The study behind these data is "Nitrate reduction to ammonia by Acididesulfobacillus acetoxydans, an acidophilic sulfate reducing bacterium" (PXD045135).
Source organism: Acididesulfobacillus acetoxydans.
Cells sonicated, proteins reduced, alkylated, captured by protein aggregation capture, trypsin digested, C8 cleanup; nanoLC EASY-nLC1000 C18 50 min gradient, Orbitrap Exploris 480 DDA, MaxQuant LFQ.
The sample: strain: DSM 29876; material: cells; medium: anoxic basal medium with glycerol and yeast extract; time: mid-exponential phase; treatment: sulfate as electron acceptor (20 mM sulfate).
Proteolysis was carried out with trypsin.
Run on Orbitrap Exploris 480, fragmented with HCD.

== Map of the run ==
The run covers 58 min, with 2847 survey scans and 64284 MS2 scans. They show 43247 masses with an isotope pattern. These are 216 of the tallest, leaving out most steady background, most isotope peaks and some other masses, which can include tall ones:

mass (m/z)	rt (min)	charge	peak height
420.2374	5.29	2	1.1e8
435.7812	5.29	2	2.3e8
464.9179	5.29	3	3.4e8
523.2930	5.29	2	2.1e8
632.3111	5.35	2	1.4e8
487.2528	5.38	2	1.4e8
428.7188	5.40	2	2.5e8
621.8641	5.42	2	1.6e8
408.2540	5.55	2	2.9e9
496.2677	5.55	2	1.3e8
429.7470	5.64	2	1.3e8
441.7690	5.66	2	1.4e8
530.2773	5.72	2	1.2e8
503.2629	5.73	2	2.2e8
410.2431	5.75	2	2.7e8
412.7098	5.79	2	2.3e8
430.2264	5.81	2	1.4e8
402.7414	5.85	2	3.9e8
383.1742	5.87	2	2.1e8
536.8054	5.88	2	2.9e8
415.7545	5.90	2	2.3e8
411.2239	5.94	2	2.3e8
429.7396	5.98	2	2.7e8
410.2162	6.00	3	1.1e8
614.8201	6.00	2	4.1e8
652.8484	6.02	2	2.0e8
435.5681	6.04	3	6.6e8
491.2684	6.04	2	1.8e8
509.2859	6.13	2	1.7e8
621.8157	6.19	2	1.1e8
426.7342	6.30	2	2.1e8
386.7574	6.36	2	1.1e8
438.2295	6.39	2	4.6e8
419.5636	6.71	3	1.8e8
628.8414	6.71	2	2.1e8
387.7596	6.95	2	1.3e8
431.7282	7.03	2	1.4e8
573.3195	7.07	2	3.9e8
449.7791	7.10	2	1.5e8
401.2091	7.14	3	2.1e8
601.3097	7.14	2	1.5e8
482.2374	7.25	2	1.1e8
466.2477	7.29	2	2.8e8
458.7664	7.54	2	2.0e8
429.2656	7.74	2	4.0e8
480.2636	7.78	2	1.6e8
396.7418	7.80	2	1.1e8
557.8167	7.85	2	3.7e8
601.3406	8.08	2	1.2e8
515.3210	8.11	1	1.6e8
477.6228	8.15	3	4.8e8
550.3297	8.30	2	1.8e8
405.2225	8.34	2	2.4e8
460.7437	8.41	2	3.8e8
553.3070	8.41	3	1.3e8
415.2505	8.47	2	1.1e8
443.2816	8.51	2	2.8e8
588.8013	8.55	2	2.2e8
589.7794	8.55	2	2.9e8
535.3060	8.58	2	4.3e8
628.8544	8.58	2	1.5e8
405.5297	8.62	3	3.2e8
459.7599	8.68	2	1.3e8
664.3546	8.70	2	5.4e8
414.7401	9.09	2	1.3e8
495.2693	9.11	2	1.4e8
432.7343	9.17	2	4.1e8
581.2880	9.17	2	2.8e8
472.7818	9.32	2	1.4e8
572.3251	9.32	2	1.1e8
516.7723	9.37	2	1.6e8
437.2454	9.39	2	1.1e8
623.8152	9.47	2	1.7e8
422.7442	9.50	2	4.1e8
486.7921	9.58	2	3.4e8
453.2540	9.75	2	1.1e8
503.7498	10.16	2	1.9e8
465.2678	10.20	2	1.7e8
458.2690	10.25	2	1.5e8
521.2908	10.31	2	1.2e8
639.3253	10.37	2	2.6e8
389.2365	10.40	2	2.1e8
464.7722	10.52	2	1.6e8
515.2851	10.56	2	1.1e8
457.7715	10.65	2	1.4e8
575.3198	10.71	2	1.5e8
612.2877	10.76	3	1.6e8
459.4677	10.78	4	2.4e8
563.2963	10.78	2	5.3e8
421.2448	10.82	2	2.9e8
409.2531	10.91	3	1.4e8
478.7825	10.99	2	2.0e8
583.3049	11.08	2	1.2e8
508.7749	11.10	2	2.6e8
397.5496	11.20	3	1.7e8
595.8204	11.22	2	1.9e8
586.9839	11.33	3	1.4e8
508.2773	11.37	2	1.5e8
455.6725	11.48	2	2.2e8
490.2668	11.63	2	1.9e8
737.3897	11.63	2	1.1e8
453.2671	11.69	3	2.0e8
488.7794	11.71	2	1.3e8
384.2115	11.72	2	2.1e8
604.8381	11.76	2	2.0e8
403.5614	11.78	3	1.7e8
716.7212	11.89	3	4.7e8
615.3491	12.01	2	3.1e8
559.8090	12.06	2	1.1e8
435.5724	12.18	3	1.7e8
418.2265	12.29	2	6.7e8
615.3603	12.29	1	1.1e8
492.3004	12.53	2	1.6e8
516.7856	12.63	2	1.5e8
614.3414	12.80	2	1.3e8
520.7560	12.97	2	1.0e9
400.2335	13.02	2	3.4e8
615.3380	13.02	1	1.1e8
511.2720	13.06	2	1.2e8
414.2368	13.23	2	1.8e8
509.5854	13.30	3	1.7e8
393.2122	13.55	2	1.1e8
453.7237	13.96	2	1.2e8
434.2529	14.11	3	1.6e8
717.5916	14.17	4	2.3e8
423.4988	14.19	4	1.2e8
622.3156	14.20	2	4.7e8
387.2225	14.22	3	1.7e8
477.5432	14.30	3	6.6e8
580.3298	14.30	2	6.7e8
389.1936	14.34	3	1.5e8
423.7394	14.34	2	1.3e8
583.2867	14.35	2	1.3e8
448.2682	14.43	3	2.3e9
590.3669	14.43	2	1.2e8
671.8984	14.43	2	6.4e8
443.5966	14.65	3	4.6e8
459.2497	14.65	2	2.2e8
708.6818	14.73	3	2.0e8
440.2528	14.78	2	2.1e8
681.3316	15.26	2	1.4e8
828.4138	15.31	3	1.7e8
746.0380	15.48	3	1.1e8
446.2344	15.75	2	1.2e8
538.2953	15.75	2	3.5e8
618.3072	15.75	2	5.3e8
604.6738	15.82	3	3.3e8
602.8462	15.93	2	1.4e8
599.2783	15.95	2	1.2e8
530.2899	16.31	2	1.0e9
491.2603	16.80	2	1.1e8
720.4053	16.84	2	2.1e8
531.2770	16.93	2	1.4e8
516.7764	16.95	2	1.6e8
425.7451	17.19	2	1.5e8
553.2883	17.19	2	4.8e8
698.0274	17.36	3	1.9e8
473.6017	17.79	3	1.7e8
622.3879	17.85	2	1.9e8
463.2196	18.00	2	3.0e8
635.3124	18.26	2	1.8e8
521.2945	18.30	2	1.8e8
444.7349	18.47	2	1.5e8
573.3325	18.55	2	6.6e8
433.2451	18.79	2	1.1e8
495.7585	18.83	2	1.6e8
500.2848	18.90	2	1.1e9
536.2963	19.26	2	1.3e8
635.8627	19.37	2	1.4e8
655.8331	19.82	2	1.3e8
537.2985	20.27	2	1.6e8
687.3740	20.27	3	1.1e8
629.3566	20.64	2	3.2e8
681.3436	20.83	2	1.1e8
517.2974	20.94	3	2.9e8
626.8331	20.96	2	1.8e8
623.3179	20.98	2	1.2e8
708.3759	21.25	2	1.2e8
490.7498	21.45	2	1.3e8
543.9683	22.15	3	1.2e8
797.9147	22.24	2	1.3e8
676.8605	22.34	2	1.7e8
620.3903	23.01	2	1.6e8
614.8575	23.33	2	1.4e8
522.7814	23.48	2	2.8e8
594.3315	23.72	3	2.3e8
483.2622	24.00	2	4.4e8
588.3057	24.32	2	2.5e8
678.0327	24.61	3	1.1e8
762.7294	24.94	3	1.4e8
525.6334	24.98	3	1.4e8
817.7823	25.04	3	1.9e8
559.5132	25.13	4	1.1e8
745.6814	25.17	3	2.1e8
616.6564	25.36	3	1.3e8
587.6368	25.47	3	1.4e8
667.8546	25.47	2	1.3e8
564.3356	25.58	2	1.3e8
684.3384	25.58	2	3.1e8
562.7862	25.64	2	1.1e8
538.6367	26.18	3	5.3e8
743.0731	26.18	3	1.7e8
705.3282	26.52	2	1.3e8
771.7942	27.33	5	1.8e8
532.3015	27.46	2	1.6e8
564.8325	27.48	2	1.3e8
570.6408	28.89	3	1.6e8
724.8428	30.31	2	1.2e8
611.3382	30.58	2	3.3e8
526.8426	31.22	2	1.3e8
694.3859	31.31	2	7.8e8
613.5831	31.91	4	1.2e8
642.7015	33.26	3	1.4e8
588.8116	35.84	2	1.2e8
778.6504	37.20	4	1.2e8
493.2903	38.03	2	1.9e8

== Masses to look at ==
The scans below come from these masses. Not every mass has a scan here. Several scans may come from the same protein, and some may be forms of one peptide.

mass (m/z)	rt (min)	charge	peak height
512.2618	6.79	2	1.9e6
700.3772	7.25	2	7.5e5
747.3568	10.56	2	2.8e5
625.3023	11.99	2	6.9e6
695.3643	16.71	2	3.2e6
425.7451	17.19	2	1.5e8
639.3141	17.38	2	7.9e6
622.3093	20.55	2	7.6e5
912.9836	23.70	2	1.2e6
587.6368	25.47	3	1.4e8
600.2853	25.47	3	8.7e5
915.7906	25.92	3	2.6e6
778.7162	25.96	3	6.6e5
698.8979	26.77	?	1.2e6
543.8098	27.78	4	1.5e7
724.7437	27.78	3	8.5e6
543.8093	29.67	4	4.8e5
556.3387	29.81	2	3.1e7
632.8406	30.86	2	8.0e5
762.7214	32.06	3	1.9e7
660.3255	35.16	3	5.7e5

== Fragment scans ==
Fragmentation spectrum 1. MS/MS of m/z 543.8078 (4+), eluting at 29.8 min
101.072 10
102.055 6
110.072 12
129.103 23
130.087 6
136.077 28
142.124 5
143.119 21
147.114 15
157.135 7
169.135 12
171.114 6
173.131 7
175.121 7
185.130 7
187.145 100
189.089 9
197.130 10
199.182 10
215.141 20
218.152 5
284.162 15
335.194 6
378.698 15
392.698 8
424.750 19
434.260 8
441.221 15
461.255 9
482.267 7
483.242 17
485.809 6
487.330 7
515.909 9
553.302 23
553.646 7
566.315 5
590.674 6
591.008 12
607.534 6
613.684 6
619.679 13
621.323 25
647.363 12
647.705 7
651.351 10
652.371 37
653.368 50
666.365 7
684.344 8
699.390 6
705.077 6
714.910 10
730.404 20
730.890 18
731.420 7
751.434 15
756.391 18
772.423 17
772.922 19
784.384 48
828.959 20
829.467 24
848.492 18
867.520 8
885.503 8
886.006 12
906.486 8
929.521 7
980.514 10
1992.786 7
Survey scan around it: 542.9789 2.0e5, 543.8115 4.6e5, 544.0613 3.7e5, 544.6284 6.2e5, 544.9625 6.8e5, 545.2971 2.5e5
Assignment: TLTSLIDKFNATHKDIQVK
P(correct): 99%
Close rivals: -
Protein: Bacterial extracellular solute-binding protein (DEACI_1310, A0A8S0XVX2)
Peak labels: a2 (187.145) | b12^2 (653.368) | y14^2 iso1 (829.467) | y1-18 (129.103) | b2 (215.141) | y14^2 (828.959) | y13^2 iso1 (772.922) | y13^2 (772.423) | y1 (147.114) | y16^3 (619.679) | y15^2 iso1 (886.006) | immonium H (110.072) | y15^3 iso1 (591.008) | immonium Q (101.072) | y12^2 (714.910) | b2-18 (197.130) | KFNA internal (461.255) | y7^2 (434.260) | y7 (867.520) | y15^2 (885.503) | y4 (487.330) | y1-17 (130.087) | y15^3 (590.674)
Probably mixed in: YRPFGYPVVAFTSK (3+), giving y3 (335.194) | y4 (482.267) | y5 (553.302) | b5 (621.323) | y6 (652.371) | b6 (784.384) | y8 (848.492) | b8 (980.514)

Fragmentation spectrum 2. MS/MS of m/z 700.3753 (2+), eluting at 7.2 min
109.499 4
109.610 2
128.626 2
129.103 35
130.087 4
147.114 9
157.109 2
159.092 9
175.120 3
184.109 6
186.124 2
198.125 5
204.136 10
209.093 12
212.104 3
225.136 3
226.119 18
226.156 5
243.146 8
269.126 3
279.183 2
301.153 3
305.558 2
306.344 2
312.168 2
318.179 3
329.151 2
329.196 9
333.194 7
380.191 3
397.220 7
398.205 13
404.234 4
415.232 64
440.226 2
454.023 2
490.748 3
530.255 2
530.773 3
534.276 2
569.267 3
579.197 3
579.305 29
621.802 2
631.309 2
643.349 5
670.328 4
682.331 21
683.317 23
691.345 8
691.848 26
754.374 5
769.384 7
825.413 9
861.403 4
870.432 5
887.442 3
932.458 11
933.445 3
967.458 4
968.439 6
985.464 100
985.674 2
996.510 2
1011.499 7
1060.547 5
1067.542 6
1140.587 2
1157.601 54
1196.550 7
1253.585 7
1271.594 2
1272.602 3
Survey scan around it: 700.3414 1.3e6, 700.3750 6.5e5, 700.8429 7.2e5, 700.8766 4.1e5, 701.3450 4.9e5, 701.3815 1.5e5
Assignment: NKPKAEQEAAWK
P(correct): 99%
Close rivals: -
Protein: Bacterial extracellular solute-binding protein (DEACI_1310, A0A8S0XVX2)
Peak labels: y10 (1157.601) | y1-18 (129.103) | y10^2 (579.305) | precursor-17^2 (691.848) | b2-17 (226.119) | y8 (932.458) | y1 (147.114) | immonium W (159.092) | b2 (243.146) | y2 (333.194) | b10 (1067.542) | y11^2 (643.349) | y9 (1060.547) | y1-17 (130.087) | y7 (861.403) | y3 (404.234) | y9^2 (530.773) | b2-18 (225.136) | y10-17 (1140.587) | b10^2 (534.276) | b9 (996.510)
Probably mixed in: RGPEETVTDPNGK (2+), giving y2 (204.136) | y3 (318.179) | y4 (415.232) | b4 (440.226) | y5 (530.255) | b5 (569.267) | y6 (631.309) | b7 (769.384) | b8 (870.432) | b9 (985.464) | b12 (1253.585)

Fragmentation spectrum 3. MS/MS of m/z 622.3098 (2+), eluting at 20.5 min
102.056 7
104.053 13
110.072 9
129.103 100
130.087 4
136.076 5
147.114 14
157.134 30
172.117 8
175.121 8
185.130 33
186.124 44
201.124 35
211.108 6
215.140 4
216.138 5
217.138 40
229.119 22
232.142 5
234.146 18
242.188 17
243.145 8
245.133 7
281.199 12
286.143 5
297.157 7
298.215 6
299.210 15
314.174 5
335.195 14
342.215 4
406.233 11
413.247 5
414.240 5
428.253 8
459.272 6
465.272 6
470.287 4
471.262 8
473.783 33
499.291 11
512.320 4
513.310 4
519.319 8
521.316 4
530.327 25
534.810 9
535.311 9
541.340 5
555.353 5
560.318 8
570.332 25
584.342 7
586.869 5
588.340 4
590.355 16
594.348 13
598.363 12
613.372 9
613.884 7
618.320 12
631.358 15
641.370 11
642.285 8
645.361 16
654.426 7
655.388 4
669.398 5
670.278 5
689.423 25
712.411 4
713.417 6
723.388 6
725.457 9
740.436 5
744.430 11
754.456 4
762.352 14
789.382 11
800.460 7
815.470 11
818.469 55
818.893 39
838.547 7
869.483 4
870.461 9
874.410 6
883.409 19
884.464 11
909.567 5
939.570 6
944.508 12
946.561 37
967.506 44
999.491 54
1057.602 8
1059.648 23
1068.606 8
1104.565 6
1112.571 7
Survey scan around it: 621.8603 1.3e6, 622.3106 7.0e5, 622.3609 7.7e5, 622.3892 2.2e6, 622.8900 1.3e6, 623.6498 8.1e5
Assignment: MIDD[Dehydrated]GVATNLGR
P(correct): 30%
Close rivals: MID[Dehydrated]DGVATNLGR [5%]; something unlisted [65%]
The fragments leave the site open.
Protein: Bacterial extracellular solute-binding protein (DEACI_1310, A0A8S0XVX2), if the peptide is right
Peak labels, taking the likeliest candidate: y10 (999.491) | a2 (217.138) | y6 (631.358) | immonium M (104.053) | y9 (884.464) | y5 (560.318) | y1 (175.121) | y11 (1112.571) | b2 (245.133) | y4 (459.272) | y2 (232.142) | y7-18 (712.411)

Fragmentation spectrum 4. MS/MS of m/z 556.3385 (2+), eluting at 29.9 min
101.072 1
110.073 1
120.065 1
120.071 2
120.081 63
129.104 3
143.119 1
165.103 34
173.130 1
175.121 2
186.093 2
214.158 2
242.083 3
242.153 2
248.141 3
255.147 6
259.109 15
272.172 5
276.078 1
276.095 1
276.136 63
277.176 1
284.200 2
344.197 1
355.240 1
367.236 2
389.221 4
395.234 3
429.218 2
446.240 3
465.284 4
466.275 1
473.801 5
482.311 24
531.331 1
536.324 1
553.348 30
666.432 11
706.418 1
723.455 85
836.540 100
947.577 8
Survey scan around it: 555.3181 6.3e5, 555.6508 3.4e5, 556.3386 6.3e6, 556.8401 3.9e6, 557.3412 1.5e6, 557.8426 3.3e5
Assignment: FQIGIAPLPR
P(correct): 99%
Close rivals: -
Protein: Bacterial extracellular solute-binding protein (DEACI_1310, A0A8S0XVX2)
Peak labels: y8 (836.540) | y7 (723.455) | b2 (276.136) | immonium F (120.081) | y5 (553.348) | y4 (482.311) | b2-17 (259.109) | y6 (666.432) | y9-17 (947.577) | y2-17 (255.147) | y2 (272.172) | b3 (389.221) | y4-17 (465.284) | b4 (446.240) | a2 (248.141) | QI-28 internal (214.158) | b4-17 (429.218) | IGI internal (284.200) | y1 (175.121) | QI internal (242.153) | immonium Q (101.072) | y5-17 (536.324) | y5^2 (277.176)

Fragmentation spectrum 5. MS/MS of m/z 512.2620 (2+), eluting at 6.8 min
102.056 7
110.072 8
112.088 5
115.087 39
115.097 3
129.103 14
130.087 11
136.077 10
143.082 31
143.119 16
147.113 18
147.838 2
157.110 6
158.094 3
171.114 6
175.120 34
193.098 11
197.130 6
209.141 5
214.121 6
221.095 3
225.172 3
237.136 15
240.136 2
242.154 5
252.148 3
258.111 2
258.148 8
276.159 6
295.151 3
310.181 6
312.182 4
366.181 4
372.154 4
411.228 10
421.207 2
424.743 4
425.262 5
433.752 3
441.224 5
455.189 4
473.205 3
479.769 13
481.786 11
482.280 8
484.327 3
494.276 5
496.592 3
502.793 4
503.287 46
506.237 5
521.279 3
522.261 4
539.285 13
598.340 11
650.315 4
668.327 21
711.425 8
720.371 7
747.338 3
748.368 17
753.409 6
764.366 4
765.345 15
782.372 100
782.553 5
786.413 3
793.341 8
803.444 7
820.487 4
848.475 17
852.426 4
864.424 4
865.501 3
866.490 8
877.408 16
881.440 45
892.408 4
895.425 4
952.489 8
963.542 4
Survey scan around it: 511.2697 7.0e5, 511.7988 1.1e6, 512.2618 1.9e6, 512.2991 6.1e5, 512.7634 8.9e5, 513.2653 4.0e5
Assignment: AAVNEQTYK
P(correct): 99%
Close rivals: -
Protein: Bacterial extracellular solute-binding protein (DEACI_1310, A0A8S0XVX2)
Peak labels: y6 (782.372) | y7 (881.440) | a2 (115.087) | b2 (143.082) | y5 (668.327) | y1 (147.113) | AV-28 internal (143.119) | b8 (877.408) | y6-17 (765.345) | y1-18 (129.103) | y4 (539.285) | y1-17 (130.087) | immonium Y (136.077) | y3 (411.228) | immonium E (102.056) | AV internal (171.114) | y2 (310.181) | VN internal (214.121) | y7^2 (441.224) | b3 (242.154) | y5-18 (650.315) | y6-18 (764.366) | NEQ internal (372.154) | y4-17 (522.261) | y4-18 (521.279) | NEQT internal (473.205) | EQ internal (258.111)

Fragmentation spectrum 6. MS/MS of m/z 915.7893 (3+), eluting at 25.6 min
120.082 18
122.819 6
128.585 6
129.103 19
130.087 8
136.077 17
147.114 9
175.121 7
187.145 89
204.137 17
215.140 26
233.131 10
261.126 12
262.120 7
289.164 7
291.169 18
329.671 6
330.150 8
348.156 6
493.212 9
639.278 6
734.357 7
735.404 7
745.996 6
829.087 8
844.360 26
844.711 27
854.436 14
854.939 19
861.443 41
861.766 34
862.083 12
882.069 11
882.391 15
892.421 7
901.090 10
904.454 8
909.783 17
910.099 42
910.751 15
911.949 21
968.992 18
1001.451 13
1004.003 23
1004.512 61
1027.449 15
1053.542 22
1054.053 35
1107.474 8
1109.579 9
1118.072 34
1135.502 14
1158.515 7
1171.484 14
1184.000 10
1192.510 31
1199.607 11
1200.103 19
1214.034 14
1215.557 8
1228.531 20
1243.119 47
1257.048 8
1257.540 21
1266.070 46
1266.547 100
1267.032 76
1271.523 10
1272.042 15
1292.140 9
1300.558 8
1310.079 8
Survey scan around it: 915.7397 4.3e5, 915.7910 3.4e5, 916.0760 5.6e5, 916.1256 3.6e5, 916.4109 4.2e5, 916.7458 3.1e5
Assignment: YPSYQVALDQLHN[Deamidated]TPENRVTEGGR
P(correct): 45%
Close rivals: YPSYQVALDQLHNTPEN[Deamidated]RVTEGGR [35%]; something unlisted [20%]
The fragments leave the site open.
Protein: Bacterial extracellular solute-binding protein (DEACI_1310, A0A8S0XVX2), if the peptide is right
Peak labels, taking the likeliest candidate: y18^2 (1004.512) | y22^2 (1243.119) | precursor-17^3 (910.099) | y19^2 (1054.053) | y20^2 (1118.072) | y21^2 iso1 (1200.103) | y15^2 (854.939) | y17^2 (968.992) | precursor-18^3 (909.783) | immonium Y (136.077) | b2 (261.126) | y21^2 (1199.607) | a2 (233.131) | y20-17^2 (1109.579) | b4-18 (493.212) | b8-18 (904.454) | y22^3 (829.087) | b3-18 (330.150) | y3 (289.164) | y13^2 (734.357) | y1 (175.121) | b5 (639.278) | b3 (348.156)

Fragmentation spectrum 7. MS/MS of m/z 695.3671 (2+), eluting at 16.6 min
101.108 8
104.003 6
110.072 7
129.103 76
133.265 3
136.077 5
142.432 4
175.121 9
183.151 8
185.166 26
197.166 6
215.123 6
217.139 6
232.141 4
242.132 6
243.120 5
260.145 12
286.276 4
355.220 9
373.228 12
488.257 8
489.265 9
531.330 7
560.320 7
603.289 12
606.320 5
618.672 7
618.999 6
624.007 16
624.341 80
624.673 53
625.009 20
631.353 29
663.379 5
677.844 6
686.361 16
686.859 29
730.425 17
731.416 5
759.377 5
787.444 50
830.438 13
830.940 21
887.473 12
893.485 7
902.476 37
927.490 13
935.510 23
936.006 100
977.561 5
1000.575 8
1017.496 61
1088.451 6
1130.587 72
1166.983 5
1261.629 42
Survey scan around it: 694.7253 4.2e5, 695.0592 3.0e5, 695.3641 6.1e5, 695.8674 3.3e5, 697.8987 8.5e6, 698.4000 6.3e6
Assignment: KMIDDGVATNLGR
P(correct): 99%
Close rivals: -
Protein: Bacterial extracellular solute-binding protein (DEACI_1310, A0A8S0XVX2)
Peak labels: y11 (1130.587) | y10 (1017.496) | y8 (787.444) | y12 (1261.629) | y9 (902.476) | y6 (631.353) | precursor-17^2 (686.859) | y7 (730.425) | precursor-18^2 (686.361) | b2 (260.145) | b3 (373.228) | b5 (603.289) | y1 (175.121) | b3-18 (355.220) | a1 (101.108) | b4 (488.257) | y5 (560.320) | b2-18 (242.132) | b2-17 (243.120) | b7 (759.377) | y2 (232.141)

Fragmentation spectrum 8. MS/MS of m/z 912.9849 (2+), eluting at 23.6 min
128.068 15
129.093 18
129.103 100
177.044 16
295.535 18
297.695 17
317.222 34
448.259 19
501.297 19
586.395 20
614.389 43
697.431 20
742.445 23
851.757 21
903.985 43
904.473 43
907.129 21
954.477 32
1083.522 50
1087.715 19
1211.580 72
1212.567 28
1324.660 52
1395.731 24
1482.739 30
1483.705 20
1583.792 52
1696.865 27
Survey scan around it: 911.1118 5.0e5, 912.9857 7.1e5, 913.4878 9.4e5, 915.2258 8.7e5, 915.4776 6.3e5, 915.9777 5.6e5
Assignment: KITSAIQEYNQTMGIK
P(correct): 99%
Close rivals: -
Protein: Bacterial extracellular solute-binding protein (DEACI_1310, A0A8S0XVX2)
Peak labels: y1-18 (129.103) | y10 (1211.580) | y14 (1583.792) | y11 (1324.660) | y9 (1083.522) | b6 (614.389) | precursor-17^2 (904.473) | precursor-18^2 (903.985) | y3 (317.222) | y8 (954.477) | y13 (1482.739) | y15 (1696.865) | b7 (742.445) | a6 (586.395) | y4 (448.259) | b5 (501.297)

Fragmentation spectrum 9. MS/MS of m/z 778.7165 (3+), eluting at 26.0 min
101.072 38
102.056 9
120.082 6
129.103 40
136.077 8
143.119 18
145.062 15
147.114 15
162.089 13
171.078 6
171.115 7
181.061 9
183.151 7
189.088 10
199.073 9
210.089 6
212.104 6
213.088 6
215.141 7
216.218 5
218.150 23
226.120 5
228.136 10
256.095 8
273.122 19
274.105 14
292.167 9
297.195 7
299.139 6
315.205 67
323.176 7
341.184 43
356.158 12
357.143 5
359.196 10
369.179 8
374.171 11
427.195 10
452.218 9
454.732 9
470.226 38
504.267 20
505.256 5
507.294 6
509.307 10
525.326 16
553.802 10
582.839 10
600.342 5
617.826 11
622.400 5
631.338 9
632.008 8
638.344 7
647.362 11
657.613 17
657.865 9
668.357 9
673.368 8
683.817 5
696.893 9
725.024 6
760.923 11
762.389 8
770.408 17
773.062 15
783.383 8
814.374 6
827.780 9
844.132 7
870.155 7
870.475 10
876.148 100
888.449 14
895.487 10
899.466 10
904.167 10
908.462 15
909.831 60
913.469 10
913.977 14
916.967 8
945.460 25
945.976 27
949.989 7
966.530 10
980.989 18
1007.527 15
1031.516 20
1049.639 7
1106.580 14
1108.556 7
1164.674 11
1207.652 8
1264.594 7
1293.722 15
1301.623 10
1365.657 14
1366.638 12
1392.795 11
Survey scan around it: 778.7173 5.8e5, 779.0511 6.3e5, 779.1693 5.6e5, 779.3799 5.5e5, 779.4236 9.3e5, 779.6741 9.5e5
Assignment: SGQTAGGPITVTFW[Dioxidation]HSM[Oxidation]GGVPAK
P(correct): 85%
Close rivals: something unlisted [15%]
Protein: Bacterial extracellular solute-binding protein (DEACI_1310, A0A8S0XVX2)
Peak labels: y3 (315.205) | y1-18 (129.103) | immonium Q (101.072) | y18^2 (945.460) | y2 (218.150) | y20^2 (1031.516) | b3 (273.122) | y19^2 (980.989) | b2 (145.062) | y1 (147.114) | y17-17^2 (908.462) | y12 (1365.657) | y16^2 (888.449) | y18-64^2 iso1 (913.977) | b4-18 (356.158) | b4 (374.171) | y18-64^2 (913.469) | b5-18 (427.195) | b3-17 (256.095) | y8 (762.389) | y14^2 (783.383) | y17^2 (916.967) | y11 (1264.594) | y3-18 (297.195) | GGP internal (212.104) | immonium F (120.082) | b4-17 (357.143)

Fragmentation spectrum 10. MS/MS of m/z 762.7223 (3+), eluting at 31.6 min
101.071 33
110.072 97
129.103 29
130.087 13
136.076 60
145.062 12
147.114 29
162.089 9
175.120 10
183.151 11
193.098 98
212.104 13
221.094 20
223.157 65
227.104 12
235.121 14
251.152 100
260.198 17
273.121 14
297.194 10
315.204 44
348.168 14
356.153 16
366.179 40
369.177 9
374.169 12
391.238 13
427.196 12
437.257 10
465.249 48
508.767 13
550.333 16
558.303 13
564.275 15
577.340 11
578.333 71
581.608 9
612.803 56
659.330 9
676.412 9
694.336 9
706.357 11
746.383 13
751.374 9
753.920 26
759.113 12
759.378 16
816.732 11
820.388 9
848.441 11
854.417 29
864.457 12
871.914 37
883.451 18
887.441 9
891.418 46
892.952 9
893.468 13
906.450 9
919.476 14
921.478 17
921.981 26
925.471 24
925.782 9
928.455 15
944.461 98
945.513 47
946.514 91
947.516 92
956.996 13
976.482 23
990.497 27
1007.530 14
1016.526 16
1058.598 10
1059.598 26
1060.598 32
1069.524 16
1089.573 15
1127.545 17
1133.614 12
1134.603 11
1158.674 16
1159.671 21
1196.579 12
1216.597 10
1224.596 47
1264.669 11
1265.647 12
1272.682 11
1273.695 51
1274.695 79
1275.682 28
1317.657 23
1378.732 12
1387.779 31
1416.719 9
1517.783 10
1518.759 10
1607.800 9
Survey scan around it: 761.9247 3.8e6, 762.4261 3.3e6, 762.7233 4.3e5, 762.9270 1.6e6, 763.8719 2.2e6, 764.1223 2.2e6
Against scan 9, the neutral mass is about 47.98 Da lighter. Recurring here: scan 9's b2, b3, b4, y1 and y3. Moved by the same mass, divided by the ion's charge: that scan's y11 to 1216.597, y12 to 1317.657, y16^2 to 864.457, y18^2 to 921.478, y19^2 to 956.996.
Assignment: SGQTAGGPITVTFWHSMGGVPAK
P(correct): 99%
Close rivals: -
Protein: Bacterial extracellular solute-binding protein (DEACI_1310, A0A8S0XVX2)
Peak labels: immonium H (110.072) | y3 (315.204) | immonium Q (101.071) | y1-18 (129.103) | y1 (147.114) | y18^2 iso1 (921.981) | y12 (1317.657) | y9 (883.451) | y18^2 (921.478) | y10 (1069.524) | b3 (273.121) | y20^2 (1007.530) | y19^2 (956.996) | y1-17 (130.087) | b4 (374.169) | y16^2 (864.457) | b5-18 (427.196) | b2 (145.062) | y3-18 (297.194) | y11 (1216.597) | y12^2 (659.330) | y13 (1416.719) | b9-18 (751.374)
Probably mixed in: HLDVLPGDVSVMLK (2+), giving b2 (251.152) | y2 (260.198) | b3 (366.179) | y3 (391.238) | b4 (465.249) | y5 (577.340) | b5 (578.333) | y6 (676.412) | y9 (945.513) | y10 (1058.598)

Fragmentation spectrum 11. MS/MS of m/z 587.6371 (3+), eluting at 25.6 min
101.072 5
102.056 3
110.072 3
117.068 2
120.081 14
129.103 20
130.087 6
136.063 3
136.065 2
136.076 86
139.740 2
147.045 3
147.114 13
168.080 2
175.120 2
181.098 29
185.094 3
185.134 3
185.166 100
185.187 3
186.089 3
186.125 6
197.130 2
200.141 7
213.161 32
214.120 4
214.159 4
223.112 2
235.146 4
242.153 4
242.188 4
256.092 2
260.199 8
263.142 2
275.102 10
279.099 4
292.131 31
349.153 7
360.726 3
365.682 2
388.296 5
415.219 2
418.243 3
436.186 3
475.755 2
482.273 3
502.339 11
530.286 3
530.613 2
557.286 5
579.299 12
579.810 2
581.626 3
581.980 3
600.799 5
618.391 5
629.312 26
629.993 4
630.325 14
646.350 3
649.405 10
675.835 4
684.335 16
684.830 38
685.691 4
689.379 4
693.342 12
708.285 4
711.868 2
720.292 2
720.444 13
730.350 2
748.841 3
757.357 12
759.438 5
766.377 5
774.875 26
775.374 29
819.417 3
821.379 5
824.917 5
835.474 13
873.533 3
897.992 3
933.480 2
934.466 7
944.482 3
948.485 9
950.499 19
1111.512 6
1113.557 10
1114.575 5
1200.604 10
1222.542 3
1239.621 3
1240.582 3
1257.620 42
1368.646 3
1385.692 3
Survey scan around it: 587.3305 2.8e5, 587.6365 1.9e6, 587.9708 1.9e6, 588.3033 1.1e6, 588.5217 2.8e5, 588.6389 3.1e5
Assignment: LVYQGSYDDAFNKLK
P(correct): 99%
Close rivals: -
Protein: Bacterial extracellular solute-binding protein (DEACI_1310, A0A8S0XVX2)
Peak labels: a2 (185.166) | immonium Y (136.076) | y11 (1257.620) | y12-17^2 (684.830) | b2 (213.161) | YQ internal (292.131) | y13^2 iso1 (775.374) | y11^2 (629.312) | y13^2 (774.875) | y1-18 (129.103) | y8 (950.499) | y12-18^2 (684.335) | b6-18 (630.325) | immonium F (120.081) | y1 (147.114) | y7 (835.474) | y6 (720.444) | y12^2 (693.342) | y4 (502.339) | y9 (1113.557) | y5 (649.405) | y10 (1200.604) | y2 (260.199) | YQG internal (349.153) | y1-17 (130.087) | y10^2 (600.799) | y3 (388.296) | y9^2 (557.286) | immonium Q (101.072) | YD internal (279.099) | VY-28 internal (235.146) | y2-18 (242.188) | y11-17 (1240.582) | y7^2 (418.243) | y12 (1385.692) | y11-18 (1239.621) | y6^2 (360.726) | y12-17 (1368.646) | precursor-18^3 (581.626) | QG internal (186.089) | YQGS internal (436.186) | y8-17 (933.480) | y8^2 (475.755) | VY internal (263.142)

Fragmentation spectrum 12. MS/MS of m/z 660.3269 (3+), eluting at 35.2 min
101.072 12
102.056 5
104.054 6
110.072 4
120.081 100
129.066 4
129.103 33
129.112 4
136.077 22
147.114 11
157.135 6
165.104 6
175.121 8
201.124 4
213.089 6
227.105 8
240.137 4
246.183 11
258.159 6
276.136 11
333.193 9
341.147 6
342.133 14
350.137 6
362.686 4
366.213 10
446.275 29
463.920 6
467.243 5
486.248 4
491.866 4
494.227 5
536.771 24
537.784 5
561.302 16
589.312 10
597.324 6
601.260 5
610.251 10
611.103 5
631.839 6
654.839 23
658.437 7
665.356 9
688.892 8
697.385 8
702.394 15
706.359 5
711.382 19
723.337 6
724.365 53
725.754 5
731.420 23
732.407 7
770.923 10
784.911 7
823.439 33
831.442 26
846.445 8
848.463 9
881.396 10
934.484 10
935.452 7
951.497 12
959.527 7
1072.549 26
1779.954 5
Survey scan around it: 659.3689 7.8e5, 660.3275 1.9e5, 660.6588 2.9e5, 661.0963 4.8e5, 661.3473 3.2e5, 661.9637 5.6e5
Assignment: ASPDQGPDLFQVYDIGTR
P(correct): 90%
Close rivals: -
Protein: Bacterial extracellular solute-binding protein (DEACI_1310, A0A8S0XVX2)
Peak labels: immonium F (120.081) | y6 (724.365) | y7 (823.439) | y4 (446.275) | y11-18^2 (654.839) | immonium Y (136.077) | y5 (561.302) | y8 (951.497) | immonium Q (101.072) | FQ internal (276.136) | PDQGPD internal (610.251) | b9 (881.396) | y8-17 (934.484) | y3 (333.193) | y1 (175.121) | PDQ internal (341.147) | y10-18^2 (597.324) | PD internal (213.089) | y2-18 (258.159) | y8-18^2 (467.243) | y6-18 (706.359) | y6^2 (362.686)
Probably mixed in: TRSPFLEKYADLFPEDPMKEVK (4+), giving y1 (147.114) | y2 (246.183) | b5 (589.312) | b6 (702.394) | y6 (731.420) | b7 (831.442) | y7 (846.445)

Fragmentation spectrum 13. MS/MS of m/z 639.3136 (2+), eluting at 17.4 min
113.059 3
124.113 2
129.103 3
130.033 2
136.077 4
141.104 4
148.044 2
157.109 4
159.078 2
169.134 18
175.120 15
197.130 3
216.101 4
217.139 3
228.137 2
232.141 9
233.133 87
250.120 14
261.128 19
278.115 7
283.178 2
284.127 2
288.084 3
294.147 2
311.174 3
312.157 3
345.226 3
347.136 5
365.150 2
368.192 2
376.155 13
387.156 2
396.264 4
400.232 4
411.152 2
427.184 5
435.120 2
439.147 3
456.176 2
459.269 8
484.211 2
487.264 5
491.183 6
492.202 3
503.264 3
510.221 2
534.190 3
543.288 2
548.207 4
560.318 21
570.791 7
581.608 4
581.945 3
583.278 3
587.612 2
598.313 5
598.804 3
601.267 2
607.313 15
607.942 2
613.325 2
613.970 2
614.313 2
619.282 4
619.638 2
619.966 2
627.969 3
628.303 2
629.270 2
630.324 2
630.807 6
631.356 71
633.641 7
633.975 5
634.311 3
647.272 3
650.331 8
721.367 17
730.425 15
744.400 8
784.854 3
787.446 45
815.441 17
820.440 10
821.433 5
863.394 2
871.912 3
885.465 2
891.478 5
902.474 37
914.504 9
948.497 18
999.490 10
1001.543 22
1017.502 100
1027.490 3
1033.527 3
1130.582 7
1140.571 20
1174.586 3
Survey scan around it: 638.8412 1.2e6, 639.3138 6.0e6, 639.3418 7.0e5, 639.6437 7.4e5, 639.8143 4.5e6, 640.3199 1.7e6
Against scan 7, this peptide measures about 112.11 Da lighter. The peaks in common include that scan's y2, y5, y6, y7, y8, y9, y10 and y11. Shifted by that mass: that scan's b3 to 261.128 (b2 here), b4 to 376.155 (b3 here), b5 to 491.183 (b4 here), b7 to 647.272 (b6 here).
Assignment: M[Oxidation]IDDGVATNLGR
P(correct): 99%
Close rivals: -
Protein: Bacterial extracellular solute-binding protein (DEACI_1310, A0A8S0XVX2)
Peak labels: y10 (1017.502) | a2 (233.133) | y6 (631.356) | y8 (787.446) | y9 (902.474) | y5 (560.318) | b2 (261.128) | precursor-64^2 (607.313) | y7 (730.425) | y1 (175.120) | b3 (376.155) | y10-18 (999.490) | y2 (232.141) | y4 (459.269) | y11 (1130.582) | precursor-17^2 (630.807) | b4 (491.183) | b4-64 (427.184) | b5 (548.207) | a6 (619.282) | y1-18 (157.109) | DDG internal (288.084) | y3 (345.226) | b2-64 (197.130) | b6 (647.272) | b6-64 (583.278) | b3-64 (312.157) | y5-17 (543.288) | NL internal (228.137)
Probably mixed in: GASLGAVAYSPQR (2+), giving b3 (216.101) | y3 (400.232) | y4 (487.264) | y5 (650.331) | y6 (721.367) | y7 (820.440) | y8 (891.478) | y9 (948.497)

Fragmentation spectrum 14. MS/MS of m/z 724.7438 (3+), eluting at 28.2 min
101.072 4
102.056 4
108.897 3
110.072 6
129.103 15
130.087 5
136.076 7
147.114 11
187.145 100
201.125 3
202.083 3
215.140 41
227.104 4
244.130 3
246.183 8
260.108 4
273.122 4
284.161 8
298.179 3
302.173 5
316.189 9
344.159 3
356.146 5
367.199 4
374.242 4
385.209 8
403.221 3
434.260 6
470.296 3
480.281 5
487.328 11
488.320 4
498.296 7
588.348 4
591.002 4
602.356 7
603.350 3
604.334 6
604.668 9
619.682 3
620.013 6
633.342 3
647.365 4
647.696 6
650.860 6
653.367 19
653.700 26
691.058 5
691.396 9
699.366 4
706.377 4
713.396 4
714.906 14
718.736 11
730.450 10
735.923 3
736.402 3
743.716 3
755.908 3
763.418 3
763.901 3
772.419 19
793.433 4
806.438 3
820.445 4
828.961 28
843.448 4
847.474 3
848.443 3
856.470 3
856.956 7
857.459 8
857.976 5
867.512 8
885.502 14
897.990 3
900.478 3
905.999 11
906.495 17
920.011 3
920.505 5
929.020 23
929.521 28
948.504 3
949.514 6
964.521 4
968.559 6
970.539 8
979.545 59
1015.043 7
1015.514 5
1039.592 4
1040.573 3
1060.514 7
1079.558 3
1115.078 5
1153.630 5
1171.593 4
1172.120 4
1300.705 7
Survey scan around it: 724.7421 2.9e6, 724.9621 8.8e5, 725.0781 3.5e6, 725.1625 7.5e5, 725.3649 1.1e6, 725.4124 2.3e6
The same neutral mass as scan 1, in a different charge state, but 2 min earlier. Recurring here: scan 1's y4, y7, y7^2, y12^2, y13^2, y14^2, y15^2 and y16^3.
Assignment: TLTSLIDKFNATHKDIQVK
P(correct): 99%
Close rivals: -
Protein: Bacterial extracellular solute-binding protein (DEACI_1310, A0A8S0XVX2)
Peak labels: a2 (187.145) | y17^2 (979.545) | b2 (215.140) | y16^2 iso1 (929.521) | y14^2 (828.961) | y17^3 iso1 (653.700) | y16^2 (929.020) | y13^2 (772.419) | y17^3 (653.367) | y1-18 (129.103) | y15^2 (885.502) | y12^2 (714.906) | precursor-18^3 (718.736) | y4 (487.328) | y1 (147.114) | y6 (730.450) | b3 (316.189) | y18^3 iso1 (691.396) | y17-18^2 (970.539) | y7 (867.512) | y2 (246.183) | LTS-18 internal (284.161) | b4-18 (385.209) | y11 (1300.705) | b5-18 (498.296) | y5 (602.356) | y7^2 (434.260) | y11^2 (650.860) | y8 (968.559) | y16^3 iso1 (620.013) | immonium H (110.072) | y10 (1153.630) | y18^3 (691.058) | LTS internal (302.173) | y1-17 (130.087) | y16-17^2 (920.505) | y14-17^2 (820.445) | y3 (374.242) | immonium Q (101.072) | b15^2 (843.448) | y9 (1039.592) | y13-18^2 (763.418) | b4 (403.221) | y16^3 (619.682) | SL internal (201.125) | DK internal (244.130) | y16-18^2 (920.011) | b3-18 (298.179) | y4-17 (470.296) | y13-17^2 (763.901)

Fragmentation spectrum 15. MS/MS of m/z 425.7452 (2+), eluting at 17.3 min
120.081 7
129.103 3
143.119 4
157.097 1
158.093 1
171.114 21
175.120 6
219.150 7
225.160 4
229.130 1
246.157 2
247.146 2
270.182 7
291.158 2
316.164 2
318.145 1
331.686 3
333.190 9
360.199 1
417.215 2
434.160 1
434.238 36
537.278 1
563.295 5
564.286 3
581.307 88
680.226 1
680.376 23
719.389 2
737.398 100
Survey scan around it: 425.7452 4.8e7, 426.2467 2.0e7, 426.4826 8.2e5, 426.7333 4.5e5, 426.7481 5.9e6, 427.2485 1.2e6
Assignment: IGVFTSAR
P(correct): 99%
Close rivals: -
Protein: Bacterial extracellular solute-binding protein (DEACI_1310, A0A8S0XVX2)
Peak labels: y7 (737.398) | y5 (581.307) | y4 (434.238) | y6 (680.376) | b2 (171.114) | y3 (333.190) | VF-28 internal (219.150) | immonium F (120.081) | b3 (270.182) | y1 (175.120) | y5-18 (563.295) | a2 (143.119) | GV-28 internal (129.103) | y6-18^2 (331.686) | y5^2 (291.158) | VF internal (247.146) | y3-17 (316.164) | y7-18 (719.389) | y4-17 (417.215) | y2 (246.157) | y2-17 (229.130) | GV internal (157.097) | y7-18^2 (360.199) | y1-17 (158.093)

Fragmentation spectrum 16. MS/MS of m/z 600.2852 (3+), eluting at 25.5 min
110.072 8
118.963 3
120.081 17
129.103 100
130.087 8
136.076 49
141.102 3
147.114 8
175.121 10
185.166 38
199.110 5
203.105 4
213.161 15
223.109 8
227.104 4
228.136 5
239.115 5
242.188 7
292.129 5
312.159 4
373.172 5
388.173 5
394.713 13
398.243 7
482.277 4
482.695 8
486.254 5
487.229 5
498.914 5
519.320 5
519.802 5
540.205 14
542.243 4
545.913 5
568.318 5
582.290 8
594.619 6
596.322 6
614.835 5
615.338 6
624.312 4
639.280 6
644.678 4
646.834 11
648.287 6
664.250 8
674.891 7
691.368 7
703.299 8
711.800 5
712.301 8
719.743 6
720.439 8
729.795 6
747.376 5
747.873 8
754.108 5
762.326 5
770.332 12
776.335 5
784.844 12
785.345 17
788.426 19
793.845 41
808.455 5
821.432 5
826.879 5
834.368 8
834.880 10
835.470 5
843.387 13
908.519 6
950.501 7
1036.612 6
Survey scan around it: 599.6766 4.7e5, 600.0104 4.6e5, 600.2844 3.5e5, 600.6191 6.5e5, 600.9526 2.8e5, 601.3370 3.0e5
Relative to scan 11, the neutral mass is about 37.94 Da heavier. Recurring here: scan 11's b2, y1, y6 and y7. Moved by the same mass, divided by the ion's charge: scan 11's y11^2 to 648.287, y12^2 to 712.301, y13^2 to 793.845.
Assignment: LVYQGSYDDAFNKLK with a calcium ion in place of two protons (+37.947 Da) (unlocalised)
P(correct): 90%
Close rivals: -
Protein: Bacterial extracellular solute-binding protein (DEACI_1310, A0A8S0XVX2)
Peak labels: y1-18 (129.103) | immonium Y (136.076) | y13^2 (793.845) | a2 (185.166) | immonium F (120.081) | y13-17^2 (785.345) | b2 (213.161) | y14^2 (843.387) | y13-18^2 (784.844) | b13^2 (770.332) | y14-17^2 (834.880) | y1-17 (130.087) | y1 (147.114) | y12^2 (712.301) | y6 (720.439) | y12-18^2 (703.299) | y14-18^2 (834.368) | y2-18 (242.188) | precursor-17^3 (594.619) | y11^2 (648.287) | y11-18^2 (639.280) | y7 (835.470) | YQ internal (292.129) | b14^2 (826.879)

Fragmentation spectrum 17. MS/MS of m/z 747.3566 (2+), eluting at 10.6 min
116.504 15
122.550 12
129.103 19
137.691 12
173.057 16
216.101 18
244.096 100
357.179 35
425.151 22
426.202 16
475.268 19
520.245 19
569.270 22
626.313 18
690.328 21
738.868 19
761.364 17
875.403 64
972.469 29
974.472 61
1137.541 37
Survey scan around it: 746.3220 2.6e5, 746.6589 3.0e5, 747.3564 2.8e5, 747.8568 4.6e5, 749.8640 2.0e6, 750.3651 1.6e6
Assignment: DGALYVNNGN[Deamidated]GRDK
P(correct): 90%
Close rivals: DGALYVNN[Deamidated]GNGRDK [5%]
The fragments leave the site open.
Protein: Bacterial extracellular solute-binding protein (DEACI_1310, A0A8S0XVX2)
Peak labels, taking the likeliest candidate: b3 (244.096) | y8 (875.403) | y9 (974.472) | y10 (1137.541) | b4 (357.179) | y10^2 (569.270) | y4 (475.268) | y1-18 (129.103) | b5 (520.245) | a3 (216.101) | y7 (761.364) | b2 (173.057)

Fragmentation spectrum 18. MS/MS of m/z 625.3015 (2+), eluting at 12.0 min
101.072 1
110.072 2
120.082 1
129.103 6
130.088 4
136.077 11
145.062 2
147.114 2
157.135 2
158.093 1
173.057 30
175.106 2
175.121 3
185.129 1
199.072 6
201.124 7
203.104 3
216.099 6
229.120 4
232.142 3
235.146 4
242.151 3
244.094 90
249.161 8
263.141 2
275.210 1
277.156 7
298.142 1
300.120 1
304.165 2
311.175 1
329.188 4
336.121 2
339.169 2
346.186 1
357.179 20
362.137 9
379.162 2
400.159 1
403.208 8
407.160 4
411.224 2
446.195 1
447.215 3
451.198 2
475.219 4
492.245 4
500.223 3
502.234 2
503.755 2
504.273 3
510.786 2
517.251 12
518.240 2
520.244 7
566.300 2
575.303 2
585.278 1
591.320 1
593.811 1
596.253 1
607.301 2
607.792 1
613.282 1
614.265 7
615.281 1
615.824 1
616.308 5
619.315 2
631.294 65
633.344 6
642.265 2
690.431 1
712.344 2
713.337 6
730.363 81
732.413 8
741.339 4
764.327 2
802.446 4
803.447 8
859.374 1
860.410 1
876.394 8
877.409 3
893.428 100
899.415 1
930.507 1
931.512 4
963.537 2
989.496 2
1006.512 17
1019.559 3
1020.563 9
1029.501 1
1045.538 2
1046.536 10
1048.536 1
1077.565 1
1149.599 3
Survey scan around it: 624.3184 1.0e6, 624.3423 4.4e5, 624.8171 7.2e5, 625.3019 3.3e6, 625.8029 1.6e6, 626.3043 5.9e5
Compared with scan 17, the neutral mass is about 244.11 Da lighter. Recurring here: that scan's b2, b3, b4 and b5. Shifted by that mass, divided by the ion's charge: scan 17's y7 to 517.251 (y5 here), y8 to 631.294 (y6 here), y9 to 730.363 (y7 here), y10 to 893.428 (y8 here), y10^2 to 447.215 (y8^2 here).
Assignment: DGALYVNNGNGR
P(correct): 99%
Close rivals: -
Protein: Bacterial extracellular solute-binding protein (DEACI_1310, A0A8S0XVX2)
Peak labels: y8 (893.428) | b3 (244.094) | y7 (730.363) | y6 (631.294) | b2 (173.057) | b4 (357.179) | y9 (1006.512) | y5 (517.251) | immonium Y (136.077) | y8-17 (876.394) | LY-28 internal (249.161) | y4 (403.208) | y6-17 (614.265) | LY internal (277.156) | b5 (520.244) | a3 (216.099) | y7-17 (713.337) | a5 (492.245) | YV-28 internal (235.146) | y8^2 (447.215) | y1 (175.121) | y2 (232.142) | y5-17 (500.223) | GAL internal (242.151) | b4-18 (339.169) | YV internal (263.141) | b5-18 (502.234) | a2 (145.062) | AL-28 internal (157.135) | y9^2 (503.755) | b6 (619.315) | y3 (346.186) | a6 (591.320) | y1-17 (158.093) | AL internal (185.129) | NNGN internal (400.159)

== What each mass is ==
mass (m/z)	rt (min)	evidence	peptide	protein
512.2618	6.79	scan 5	AAVNEQTYK	Bacterial extracellular solute-binding protein (A0A8S0XVX2)
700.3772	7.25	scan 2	NKPKAEQEAAWK	Bacterial extracellular solute-binding protein (A0A8S0XVX2)
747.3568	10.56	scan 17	DGALYVNNGN[Deamidated]GRDK (site uncertain)	Bacterial extracellular solute-binding protein (A0A8S0XVX2)
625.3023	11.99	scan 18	DGALYVNNGNGR	Bacterial extracellular solute-binding protein (A0A8S0XVX2)
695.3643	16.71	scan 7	KMIDDGVATNLGR	Bacterial extracellular solute-binding protein (A0A8S0XVX2)
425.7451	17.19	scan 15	IGVFTSAR	Bacterial extracellular solute-binding protein (A0A8S0XVX2)
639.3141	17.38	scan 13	M[Oxidation]IDDGVATNLGR	Bacterial extracellular solute-binding protein (A0A8S0XVX2)
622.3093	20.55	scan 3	MIDD[Dehydrated]GVATNLGR (only a guess)	Bacterial extracellular solute-binding protein (A0A8S0XVX2), if the peptide is right
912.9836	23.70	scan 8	KITSAIQEYNQTMGIK	Bacterial extracellular solute-binding protein (A0A8S0XVX2)
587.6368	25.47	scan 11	LVYQGSYDDAFNKLK	Bacterial extracellular solute-binding protein (A0A8S0XVX2)
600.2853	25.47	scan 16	LVYQGSYDDAFNKLK + a calcium ion in place of two protons (+37.947 Da) (site open)	Bacterial extracellular solute-binding protein (A0A8S0XVX2)
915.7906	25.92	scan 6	YPSYQVALDQLHN[Deamidated]TPENRVTEGGR (only a guess)	Bacterial extracellular solute-binding protein (A0A8S0XVX2), if the peptide is right
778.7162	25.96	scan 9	SGQTAGGPITVTFW[Dioxidation]HSM[Oxidation]GGVPAK	Bacterial extracellular solute-binding protein (A0A8S0XVX2)
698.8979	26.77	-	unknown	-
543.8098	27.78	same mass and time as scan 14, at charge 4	TLTSLIDKFNATHKDIQVK	Bacterial extracellular solute-binding protein (A0A8S0XVX2)
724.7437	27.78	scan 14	TLTSLIDKFNATHKDIQVK	Bacterial extracellular solute-binding protein (A0A8S0XVX2)
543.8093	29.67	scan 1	TLTSLIDKFNATHKDIQVK	Bacterial extracellular solute-binding protein (A0A8S0XVX2)
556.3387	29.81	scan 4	FQIGIAPLPR	Bacterial extracellular solute-binding protein (A0A8S0XVX2)
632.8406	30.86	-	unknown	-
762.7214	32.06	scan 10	SGQTAGGPITVTFWHSMGGVPAK	Bacterial extracellular solute-binding protein (A0A8S0XVX2)
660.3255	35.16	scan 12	ASPDQGPDLFQVYDIGTR	Bacterial extracellular solute-binding protein (A0A8S0XVX2)

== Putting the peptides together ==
- Scans 1, 2, 4, 5, 7, 8, 9, 10, 11, 12, 13, 14, 15, 16, 17 and 18: 13 peptides of Bacterial extracellular solute-binding protein (DEACI_1310, A0A8S0XVX2). These scans cover residues 31-105, 215-228, 249-261, 296-305, 326-337, 363-371, 401-408 and 435-450 of its 450 residues. Scans 3 and 6 may belong here too.